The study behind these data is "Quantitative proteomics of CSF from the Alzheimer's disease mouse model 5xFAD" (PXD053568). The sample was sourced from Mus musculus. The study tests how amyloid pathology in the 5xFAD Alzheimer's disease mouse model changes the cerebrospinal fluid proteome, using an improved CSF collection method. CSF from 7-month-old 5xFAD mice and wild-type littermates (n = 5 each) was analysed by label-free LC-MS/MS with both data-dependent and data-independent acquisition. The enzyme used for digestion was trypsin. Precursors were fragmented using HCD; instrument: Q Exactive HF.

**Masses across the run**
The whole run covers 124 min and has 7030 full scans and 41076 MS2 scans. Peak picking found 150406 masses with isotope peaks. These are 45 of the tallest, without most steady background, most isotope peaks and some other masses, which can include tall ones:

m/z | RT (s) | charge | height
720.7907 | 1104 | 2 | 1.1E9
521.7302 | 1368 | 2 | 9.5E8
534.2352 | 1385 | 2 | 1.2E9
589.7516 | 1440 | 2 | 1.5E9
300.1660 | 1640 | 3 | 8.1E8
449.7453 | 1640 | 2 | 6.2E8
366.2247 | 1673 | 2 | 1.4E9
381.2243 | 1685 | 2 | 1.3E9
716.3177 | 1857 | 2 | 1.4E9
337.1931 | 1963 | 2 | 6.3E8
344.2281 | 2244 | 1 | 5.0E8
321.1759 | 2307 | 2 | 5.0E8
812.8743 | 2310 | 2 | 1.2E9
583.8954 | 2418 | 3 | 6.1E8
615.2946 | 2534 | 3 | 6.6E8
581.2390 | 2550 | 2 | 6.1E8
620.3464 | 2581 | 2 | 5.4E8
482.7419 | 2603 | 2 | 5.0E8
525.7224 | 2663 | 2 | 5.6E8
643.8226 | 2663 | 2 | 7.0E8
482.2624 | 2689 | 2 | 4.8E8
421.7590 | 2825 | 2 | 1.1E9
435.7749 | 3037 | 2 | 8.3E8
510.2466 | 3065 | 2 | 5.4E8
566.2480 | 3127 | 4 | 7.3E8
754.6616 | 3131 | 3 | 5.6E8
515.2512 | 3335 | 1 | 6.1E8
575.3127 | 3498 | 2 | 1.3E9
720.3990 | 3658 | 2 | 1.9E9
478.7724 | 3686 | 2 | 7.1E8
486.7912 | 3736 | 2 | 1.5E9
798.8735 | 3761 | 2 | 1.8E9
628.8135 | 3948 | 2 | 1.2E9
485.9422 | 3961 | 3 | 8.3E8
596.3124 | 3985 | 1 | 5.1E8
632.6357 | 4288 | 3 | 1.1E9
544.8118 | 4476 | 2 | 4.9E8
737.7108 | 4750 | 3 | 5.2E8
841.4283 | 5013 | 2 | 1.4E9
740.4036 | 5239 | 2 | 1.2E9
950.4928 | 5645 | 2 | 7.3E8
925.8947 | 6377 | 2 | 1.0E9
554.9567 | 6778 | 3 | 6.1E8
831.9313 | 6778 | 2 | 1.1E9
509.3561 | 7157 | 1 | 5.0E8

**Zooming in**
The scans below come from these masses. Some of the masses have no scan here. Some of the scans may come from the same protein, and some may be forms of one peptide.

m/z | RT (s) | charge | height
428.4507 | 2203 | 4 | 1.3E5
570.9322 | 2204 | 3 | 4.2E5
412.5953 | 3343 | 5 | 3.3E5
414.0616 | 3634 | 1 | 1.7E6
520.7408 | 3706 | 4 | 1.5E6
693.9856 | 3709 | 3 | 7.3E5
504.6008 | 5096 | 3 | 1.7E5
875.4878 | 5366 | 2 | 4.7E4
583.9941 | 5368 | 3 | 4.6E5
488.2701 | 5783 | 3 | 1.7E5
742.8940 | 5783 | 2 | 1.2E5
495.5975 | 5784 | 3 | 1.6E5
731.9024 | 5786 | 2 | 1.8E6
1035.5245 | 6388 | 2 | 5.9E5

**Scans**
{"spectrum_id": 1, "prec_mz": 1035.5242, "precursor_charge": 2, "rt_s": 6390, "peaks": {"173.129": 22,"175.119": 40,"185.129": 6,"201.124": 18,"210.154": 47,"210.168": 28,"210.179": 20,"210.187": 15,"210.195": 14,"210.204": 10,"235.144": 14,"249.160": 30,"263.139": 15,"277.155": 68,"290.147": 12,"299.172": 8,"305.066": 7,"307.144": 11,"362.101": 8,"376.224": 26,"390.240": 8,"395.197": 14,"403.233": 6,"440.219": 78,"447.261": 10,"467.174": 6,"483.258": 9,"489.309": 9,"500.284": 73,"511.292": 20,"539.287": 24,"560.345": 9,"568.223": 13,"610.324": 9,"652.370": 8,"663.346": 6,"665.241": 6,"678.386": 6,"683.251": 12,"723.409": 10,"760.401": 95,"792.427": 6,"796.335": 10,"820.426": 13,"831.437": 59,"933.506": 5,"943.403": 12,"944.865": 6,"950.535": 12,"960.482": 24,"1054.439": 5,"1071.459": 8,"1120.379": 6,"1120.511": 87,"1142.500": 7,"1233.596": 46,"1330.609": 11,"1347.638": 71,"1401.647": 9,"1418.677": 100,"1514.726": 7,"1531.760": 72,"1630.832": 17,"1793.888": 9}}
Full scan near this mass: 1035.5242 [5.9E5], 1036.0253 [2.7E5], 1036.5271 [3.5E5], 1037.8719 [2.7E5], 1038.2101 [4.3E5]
Peptide: YLYVLANLC(cam)EAPYPIDR 0.99
Source protein: Legumain (Lgmn, O89017)
Matched peaks: 175.119 -> y1; 185.129 -> int LA; 235.144 -> int YV-CO; 249.160 -> a2; 263.139 -> int YV; 277.155 -> b2; 290.147 -> y2; 299.172 -> int LAN; 376.224 -> int LYV; 403.233 -> y3; 440.219 -> b3; 447.261 -> int YVLA; 483.258 -> y4-NH3; 489.309 -> int LYVL; 500.284 -> y4; 511.292 -> a4; 539.287 -> b4; 652.370 -> b5; 663.346 -> y5; 723.409 -> b6; 760.401 -> y6; 820.426 -> b7-NH3; 831.437 -> y7; 933.506 -> b8-NH3; 950.535 -> b8; 960.482 -> y8; 1120.511 -> y9; 1233.596 -> y10; 1330.609 -> y11-NH3; 1347.638 -> y11; 1401.647 -> y12-NH3; 1418.677 -> y12; 1514.726 -> y13-NH3; 1531.760 -> y13; 1630.832 -> y14; 1793.888 -> y15

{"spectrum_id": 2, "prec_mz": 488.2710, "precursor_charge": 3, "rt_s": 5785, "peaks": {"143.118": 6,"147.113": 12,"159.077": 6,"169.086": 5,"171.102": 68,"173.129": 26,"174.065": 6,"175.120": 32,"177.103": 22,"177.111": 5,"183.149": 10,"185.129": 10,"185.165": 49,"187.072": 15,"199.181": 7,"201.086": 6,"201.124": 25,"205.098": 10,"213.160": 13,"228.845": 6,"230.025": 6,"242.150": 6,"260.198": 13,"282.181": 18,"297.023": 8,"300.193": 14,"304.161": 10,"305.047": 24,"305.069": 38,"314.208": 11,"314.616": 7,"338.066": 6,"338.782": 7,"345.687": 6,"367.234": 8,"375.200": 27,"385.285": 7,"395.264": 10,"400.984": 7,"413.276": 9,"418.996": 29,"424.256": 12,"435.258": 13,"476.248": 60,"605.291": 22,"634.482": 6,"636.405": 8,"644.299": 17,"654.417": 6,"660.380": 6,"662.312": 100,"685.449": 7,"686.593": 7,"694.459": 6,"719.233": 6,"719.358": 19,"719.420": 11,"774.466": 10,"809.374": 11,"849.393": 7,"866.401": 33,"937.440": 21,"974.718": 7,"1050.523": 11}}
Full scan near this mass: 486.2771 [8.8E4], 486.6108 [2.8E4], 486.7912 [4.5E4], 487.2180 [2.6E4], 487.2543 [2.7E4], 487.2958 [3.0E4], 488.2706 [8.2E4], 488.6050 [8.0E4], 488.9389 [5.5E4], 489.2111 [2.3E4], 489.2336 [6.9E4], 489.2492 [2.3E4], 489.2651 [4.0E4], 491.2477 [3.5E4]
Peptide: IVSLLAGFGETAER 0.99
Source protein: Legumain (Lgmn, O89017)
Matched peaks: 159.077 -> int GE-CO; 173.129 -> int SL-CO; 175.120 -> y1; 177.103 -> int GF-CO; 185.129 -> int LA; 185.165 -> a2; 187.072 -> int GE; 201.086 -> int AE; 201.124 -> int SL; 205.098 -> int GF; 213.160 -> b2; 242.150 -> int LAG; 282.181 -> b3-H2O; 300.193 -> b3; 304.161 -> y2; 314.208 -> int SLL; 375.200 -> y3; 395.264 -> b4-H2O; 413.276 -> b4; 476.248 -> y4; 605.291 -> y5; 636.405 -> b7-H2O; 644.299 -> y6-H2O; 654.417 -> b7; 662.312 -> y6; 809.374 -> y7; 866.401 -> y8; 937.440 -> y9; 1050.523 -> y10

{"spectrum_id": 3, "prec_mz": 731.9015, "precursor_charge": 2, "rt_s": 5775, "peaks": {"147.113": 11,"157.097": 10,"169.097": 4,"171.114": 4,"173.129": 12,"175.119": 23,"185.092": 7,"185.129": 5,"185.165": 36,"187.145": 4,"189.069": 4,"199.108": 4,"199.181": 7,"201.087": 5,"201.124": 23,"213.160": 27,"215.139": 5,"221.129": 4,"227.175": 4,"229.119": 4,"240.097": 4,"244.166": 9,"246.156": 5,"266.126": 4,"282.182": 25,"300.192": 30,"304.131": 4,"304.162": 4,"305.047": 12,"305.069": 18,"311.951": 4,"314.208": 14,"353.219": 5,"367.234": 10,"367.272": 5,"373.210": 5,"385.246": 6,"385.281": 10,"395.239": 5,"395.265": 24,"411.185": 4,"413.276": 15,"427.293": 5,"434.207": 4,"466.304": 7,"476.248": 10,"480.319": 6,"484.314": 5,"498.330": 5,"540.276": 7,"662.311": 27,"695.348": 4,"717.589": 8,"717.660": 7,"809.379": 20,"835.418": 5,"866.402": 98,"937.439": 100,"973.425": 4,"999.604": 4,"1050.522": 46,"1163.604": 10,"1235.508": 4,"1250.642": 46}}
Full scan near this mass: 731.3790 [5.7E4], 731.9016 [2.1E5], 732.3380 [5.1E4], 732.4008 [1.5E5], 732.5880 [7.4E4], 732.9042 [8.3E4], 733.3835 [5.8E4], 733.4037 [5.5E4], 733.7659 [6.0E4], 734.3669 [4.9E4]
Same neutral mass as scan 2, at another charge and at about the same time. Recurring here: scan 2's y1, y2, y4, y6, y7, y8, y9 and y10.
Peptide: IVSLLAGFGETAER 0.99
Source protein: Legumain (Lgmn, O89017)
Matched peaks: 173.129 -> int SL-CO; 175.119 -> y1; 185.129 -> int LA; 185.165 -> a2; 199.181 -> int LL-CO; 201.087 -> int AE; 201.124 -> int SL; 213.160 -> b2; 227.175 -> int LL; 282.182 -> b3-H2O; 300.192 -> b3; 304.162 -> y2; 314.208 -> int SLL; 385.246 -> int SLLA; 385.281 -> a4; 395.265 -> b4-H2O; 413.276 -> b4; 476.248 -> y4; 662.311 -> y6; 809.379 -> y7; 866.402 -> y8; 937.439 -> y9; 1050.522 -> y10; 1163.604 -> y11; 1250.642 -> y12

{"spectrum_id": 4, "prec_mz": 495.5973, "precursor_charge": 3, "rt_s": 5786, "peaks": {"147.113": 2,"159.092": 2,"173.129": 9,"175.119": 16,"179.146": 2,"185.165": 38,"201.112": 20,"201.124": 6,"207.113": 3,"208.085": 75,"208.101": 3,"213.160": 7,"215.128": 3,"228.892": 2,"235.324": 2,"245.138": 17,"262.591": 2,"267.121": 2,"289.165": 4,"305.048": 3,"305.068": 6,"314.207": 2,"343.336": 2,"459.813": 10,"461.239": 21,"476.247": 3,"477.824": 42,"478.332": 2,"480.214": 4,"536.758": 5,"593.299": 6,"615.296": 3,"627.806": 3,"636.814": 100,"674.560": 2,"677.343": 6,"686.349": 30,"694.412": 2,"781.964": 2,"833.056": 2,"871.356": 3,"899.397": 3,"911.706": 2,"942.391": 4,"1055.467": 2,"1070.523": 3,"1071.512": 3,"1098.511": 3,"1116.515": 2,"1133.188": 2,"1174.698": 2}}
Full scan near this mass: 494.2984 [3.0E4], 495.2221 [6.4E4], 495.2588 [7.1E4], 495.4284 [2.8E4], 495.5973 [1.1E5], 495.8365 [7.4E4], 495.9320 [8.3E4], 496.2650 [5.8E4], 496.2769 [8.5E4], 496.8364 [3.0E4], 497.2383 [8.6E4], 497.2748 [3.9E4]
Relative to scan 2, this peptide measures about 21.98 Da heavier. The peaks in common include scan 2's b2, y1 and y4.
Peptide: IVSLLAGFGETAER + a sodium ion in place of a proton (+21.982 Da) (site open) 0.90
Source protein: Legumain (Lgmn, O89017)
Matched peaks: 173.129 -> int SL-CO; 175.119 -> y1; 185.165 -> a2; 201.124 -> int SL; 213.160 -> b2; 314.207 -> int SLL; 476.247 -> y4; 480.214 -> y9 2+; 536.758 -> y10 2+; 593.299 -> y11 2+; 627.806 -> y12-H2O 2+; 636.814 -> y12 2+; 677.343 -> y13-H2O 2+; 686.349 -> y13 2+; 871.356 -> y8-NH3; 942.391 -> y9-NH3

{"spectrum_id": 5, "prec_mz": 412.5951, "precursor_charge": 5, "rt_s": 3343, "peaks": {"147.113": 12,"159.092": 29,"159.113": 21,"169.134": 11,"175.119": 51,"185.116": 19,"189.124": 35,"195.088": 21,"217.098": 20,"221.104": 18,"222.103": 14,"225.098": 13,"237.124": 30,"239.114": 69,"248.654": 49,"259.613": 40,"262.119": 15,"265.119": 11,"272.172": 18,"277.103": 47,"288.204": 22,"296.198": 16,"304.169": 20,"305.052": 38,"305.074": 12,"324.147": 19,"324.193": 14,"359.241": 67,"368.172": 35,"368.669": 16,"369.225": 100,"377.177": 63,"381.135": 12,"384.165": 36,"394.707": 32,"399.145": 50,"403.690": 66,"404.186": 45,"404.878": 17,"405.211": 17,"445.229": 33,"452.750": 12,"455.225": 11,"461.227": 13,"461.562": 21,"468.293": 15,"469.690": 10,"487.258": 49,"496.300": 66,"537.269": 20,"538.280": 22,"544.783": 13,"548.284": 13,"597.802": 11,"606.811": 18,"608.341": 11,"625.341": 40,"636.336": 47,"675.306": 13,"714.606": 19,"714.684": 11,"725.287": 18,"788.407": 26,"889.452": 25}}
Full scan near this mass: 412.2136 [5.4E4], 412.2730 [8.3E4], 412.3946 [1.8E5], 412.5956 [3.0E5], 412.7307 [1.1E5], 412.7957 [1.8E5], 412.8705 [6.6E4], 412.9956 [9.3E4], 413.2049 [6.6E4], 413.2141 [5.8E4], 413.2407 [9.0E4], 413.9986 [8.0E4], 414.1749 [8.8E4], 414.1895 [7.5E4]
Peptide: THC(cam)FNWHSVTYEHALR with an M+1 precursor 0.99
Source protein: Legumain (Lgmn, O89017)
Matched peaks: 159.092 -> imm(W); 175.119 -> y1; 221.104 -> b2-H2O; 239.114 -> b2; 248.654 -> y4 2+; 288.204 -> y2; 304.169 -> y5-H2O 2+; 359.241 -> y3; 381.135 -> b3-H2O; 394.707 -> y6 2+; 399.145 -> b3; 404.878 -> y10 3+; 405.211 -> y10 3+ iso1; 445.229 -> y7 2+; 496.300 -> y4; 538.280 -> y9 2+; 597.802 -> y10-H2O 2+; 606.811 -> y10 2+; 625.341 -> y5; 788.407 -> y6; 889.452 -> y7

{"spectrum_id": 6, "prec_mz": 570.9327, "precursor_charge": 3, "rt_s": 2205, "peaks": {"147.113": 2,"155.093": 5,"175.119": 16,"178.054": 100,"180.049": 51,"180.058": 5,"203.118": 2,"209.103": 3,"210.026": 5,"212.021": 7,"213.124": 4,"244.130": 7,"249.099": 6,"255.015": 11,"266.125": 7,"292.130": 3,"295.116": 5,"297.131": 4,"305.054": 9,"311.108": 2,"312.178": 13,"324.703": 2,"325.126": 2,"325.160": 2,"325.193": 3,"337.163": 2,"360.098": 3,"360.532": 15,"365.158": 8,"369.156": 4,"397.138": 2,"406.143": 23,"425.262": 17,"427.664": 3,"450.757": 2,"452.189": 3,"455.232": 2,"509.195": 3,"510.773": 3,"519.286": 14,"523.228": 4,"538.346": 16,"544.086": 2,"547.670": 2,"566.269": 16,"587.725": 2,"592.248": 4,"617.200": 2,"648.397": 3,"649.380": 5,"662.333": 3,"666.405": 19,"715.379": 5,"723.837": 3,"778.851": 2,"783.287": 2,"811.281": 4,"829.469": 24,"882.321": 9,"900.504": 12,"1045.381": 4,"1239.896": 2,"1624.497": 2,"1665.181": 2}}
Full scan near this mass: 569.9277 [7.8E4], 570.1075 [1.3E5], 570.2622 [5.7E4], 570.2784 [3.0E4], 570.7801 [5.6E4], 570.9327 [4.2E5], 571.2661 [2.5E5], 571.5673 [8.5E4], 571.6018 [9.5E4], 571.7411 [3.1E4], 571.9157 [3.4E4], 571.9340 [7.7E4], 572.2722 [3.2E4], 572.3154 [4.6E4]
Peptide: HQADAC(triox)HAYQIIHR 0.90
Source protein: Legumain (Lgmn, O89017)
Matched peaks: 175.119 -> y1; 209.103 -> int HA; 249.099 -> b2-NH3; 266.125 -> b2; 292.130 -> int YQ; 312.178 -> y2; 325.193 -> y5-NH3 2+; 337.163 -> b3; 360.098 -> int AC(triox)H; 397.138 -> b7-H2O 2+; 406.143 -> b7 2+; 425.262 -> y3; 450.757 -> y7 2+; 452.189 -> b4; 510.773 -> y8-NH3 2+; 519.286 -> y8 2+; 523.228 -> b5; 538.346 -> y4; 649.380 -> y5-NH3; 666.405 -> y5; 778.851 -> y13-NH3 2+; 783.287 -> a7; 811.281 -> b7; 829.469 -> y6; 882.321 -> b8; 900.504 -> y7; 1045.381 -> b9

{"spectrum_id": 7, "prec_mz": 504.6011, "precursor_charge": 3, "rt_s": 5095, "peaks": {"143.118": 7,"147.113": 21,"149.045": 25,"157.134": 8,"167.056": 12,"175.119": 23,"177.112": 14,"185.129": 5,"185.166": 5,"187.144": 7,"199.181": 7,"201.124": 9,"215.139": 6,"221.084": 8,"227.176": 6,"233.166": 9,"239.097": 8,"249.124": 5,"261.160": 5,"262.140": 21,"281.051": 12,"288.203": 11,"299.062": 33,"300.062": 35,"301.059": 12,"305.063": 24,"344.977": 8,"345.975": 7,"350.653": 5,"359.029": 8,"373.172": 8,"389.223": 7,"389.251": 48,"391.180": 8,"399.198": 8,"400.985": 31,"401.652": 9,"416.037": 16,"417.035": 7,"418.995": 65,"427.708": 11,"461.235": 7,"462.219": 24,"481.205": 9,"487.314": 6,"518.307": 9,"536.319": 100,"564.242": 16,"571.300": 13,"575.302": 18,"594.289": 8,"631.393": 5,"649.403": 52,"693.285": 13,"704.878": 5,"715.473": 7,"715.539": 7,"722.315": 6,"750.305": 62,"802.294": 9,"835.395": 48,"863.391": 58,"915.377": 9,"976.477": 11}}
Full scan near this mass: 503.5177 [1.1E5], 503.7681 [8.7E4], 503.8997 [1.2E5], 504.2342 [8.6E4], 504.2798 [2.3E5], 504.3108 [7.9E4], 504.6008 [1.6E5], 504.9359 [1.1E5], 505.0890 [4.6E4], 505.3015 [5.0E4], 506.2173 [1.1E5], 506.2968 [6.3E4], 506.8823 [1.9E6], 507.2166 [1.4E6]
Peptide: ERYDEGLLFTIR 0.99
Source protein: Envelope protein (F630007L15Rik, Q3U4K5)
Matched peaks: 175.119 -> y1; 288.203 -> y2; 389.251 -> y3; 518.307 -> y4-H2O; 536.319 -> y4; 564.242 -> b4; 631.393 -> y5-H2O; 649.403 -> y5; 693.285 -> b5; 722.315 -> a6; 750.305 -> b6; 835.395 -> a7; 863.391 -> b7; 976.477 -> b8

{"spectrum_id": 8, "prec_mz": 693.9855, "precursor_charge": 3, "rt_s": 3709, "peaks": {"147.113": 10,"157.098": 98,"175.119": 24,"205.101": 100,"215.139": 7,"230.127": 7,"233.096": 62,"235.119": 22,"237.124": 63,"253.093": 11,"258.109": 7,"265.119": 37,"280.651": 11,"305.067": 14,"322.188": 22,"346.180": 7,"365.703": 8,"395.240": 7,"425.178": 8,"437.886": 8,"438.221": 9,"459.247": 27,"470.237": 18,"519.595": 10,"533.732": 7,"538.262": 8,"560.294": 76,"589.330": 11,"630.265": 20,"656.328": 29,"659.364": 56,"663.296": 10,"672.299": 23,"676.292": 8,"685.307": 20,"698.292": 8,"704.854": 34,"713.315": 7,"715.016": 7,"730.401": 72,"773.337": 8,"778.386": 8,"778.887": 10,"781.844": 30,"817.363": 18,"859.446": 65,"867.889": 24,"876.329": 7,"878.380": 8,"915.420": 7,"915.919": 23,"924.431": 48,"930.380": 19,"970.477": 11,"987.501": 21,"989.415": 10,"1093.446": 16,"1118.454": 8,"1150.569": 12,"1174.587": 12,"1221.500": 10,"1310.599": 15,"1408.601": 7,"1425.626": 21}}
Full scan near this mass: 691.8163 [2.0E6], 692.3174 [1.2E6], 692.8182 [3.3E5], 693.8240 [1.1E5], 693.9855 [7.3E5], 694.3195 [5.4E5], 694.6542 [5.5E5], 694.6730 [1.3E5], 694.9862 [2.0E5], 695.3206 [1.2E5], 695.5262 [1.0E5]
Peptide: TMLTAHDC(cam)YQEAVTHFR 0.99
Source protein: Legumain (Lgmn, O89017)
Matched peaks: 175.119 -> y1; 205.101 -> a2; 215.139 -> int LT; 230.127 -> y3 2+; 233.096 -> b2; 253.093 -> int HD; 258.109 -> int QE; 280.651 -> y4 2+; 322.188 -> y2; 346.180 -> b3; 365.703 -> y6 2+; 425.178 -> int TAHD; 459.247 -> y3; 560.294 -> y4; 659.364 -> y5; 713.315 -> y11 2+; 730.401 -> y6; 773.337 -> y12-NH3 2+; 781.844 -> y12 2+; 817.363 -> y13 2+; 859.446 -> y7; 867.889 -> y14 2+; 915.420 -> y15-H2O 2+; 915.919 -> y15-NH3 2+; 924.431 -> y15 2+; 930.380 -> b8; 970.477 -> y8-NH3; 987.501 -> y8; 1093.446 -> b9; 1150.569 -> y9; 1221.500 -> b10; 1310.599 -> y10; 1408.601 -> y11-NH3; 1425.626 -> y11

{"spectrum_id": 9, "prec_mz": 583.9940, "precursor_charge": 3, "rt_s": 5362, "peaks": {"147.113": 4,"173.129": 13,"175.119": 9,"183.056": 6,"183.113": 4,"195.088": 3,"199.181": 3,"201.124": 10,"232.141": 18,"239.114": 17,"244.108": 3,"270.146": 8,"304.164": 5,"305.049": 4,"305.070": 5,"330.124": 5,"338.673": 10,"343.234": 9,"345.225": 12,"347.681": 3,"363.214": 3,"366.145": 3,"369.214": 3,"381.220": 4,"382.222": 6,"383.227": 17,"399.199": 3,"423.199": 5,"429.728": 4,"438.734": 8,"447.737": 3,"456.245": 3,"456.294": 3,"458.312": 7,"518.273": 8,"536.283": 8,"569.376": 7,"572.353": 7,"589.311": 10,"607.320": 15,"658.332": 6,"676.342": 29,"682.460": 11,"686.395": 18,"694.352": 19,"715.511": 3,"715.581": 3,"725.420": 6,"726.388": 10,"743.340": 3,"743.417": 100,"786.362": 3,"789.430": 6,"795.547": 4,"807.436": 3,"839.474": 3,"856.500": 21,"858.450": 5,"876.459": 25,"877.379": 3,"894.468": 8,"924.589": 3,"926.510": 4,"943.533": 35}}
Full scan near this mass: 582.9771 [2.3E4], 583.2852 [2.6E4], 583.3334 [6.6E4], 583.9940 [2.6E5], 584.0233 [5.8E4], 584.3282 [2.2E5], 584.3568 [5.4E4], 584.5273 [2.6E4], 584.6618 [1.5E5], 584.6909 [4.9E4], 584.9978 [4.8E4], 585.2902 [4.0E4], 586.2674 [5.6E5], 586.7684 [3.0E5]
Peptide: HTPSLASLSLGNNLLGR 0.99
Source protein: Insulin-like growth factor-binding protein complex acid labile subunit (Igfals, P70389)
Matched peaks: 173.129 -> int SL-CO; 175.119 -> y1; 183.113 -> int SL-H2O; 201.124 -> int SL; 232.141 -> y2; 239.114 -> b2; 304.164 -> b6 2+; 338.673 -> b7-H2O 2+; 345.225 -> y3; 347.681 -> b7 2+; 369.214 -> int PSLA; 399.199 -> int LGNN; 423.199 -> b4; 438.734 -> b9-H2O 2+; 447.737 -> b9 2+; 456.245 -> int PSLAS; 458.312 -> y4; 518.273 -> b5-H2O; 536.283 -> b5; 572.353 -> y5; 589.311 -> b6-H2O; 607.320 -> b6; 676.342 -> b7-H2O; 686.395 -> y6; 694.352 -> b7; 726.388 -> y7-NH3; 743.417 -> y7; 789.430 -> b8-H2O; 807.436 -> b8; 839.474 -> y8-NH3; 856.500 -> y8; 876.459 -> b9-H2O; 894.468 -> b9; 926.510 -> y9-NH3; 943.533 -> y9

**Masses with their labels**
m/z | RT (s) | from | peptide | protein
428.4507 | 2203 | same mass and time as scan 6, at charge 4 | HQADAC(triox)HAYQIIHR | Lgmn
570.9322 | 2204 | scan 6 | HQADAC(triox)HAYQIIHR | Lgmn
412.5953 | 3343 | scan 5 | THC(cam)FNWHSVTYEHALR with an M+1 precursor | Lgmn
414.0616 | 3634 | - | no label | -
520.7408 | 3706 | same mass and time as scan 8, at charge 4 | TMLTAHDC(cam)YQEAVTHFR | Lgmn
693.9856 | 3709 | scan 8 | TMLTAHDC(cam)YQEAVTHFR | Lgmn
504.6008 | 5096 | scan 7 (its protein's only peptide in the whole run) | ERYDEGLLFTIR | Envelope protein (Q3U4K5) (rests on one peptide)
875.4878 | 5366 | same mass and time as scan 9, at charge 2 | HTPSLASLSLGNNLLGR | Igfals
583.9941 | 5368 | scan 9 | HTPSLASLSLGNNLLGR | Igfals
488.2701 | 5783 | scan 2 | IVSLLAGFGETAER | Lgmn
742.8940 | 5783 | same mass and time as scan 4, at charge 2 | IVSLLAGFGETAER plus a sodium ion in place of a proton (+21.982 Da), site not determined | Lgmn
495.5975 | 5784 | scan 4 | IVSLLAGFGETAER, carrying a sodium ion in place of a proton (+21.982 Da) at an undetermined site | Lgmn
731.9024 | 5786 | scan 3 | IVSLLAGFGETAER | Lgmn
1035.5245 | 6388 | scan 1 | YLYVLANLC(cam)EAPYPIDR | Lgmn

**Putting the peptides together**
- Scans 1, 2, 3, 4, 5, 6 and 8: 5 peptides of Legumain (Lgmn, O89017). These scans cover residues 47-60, 354-367 and 373-422 of its 435 residues.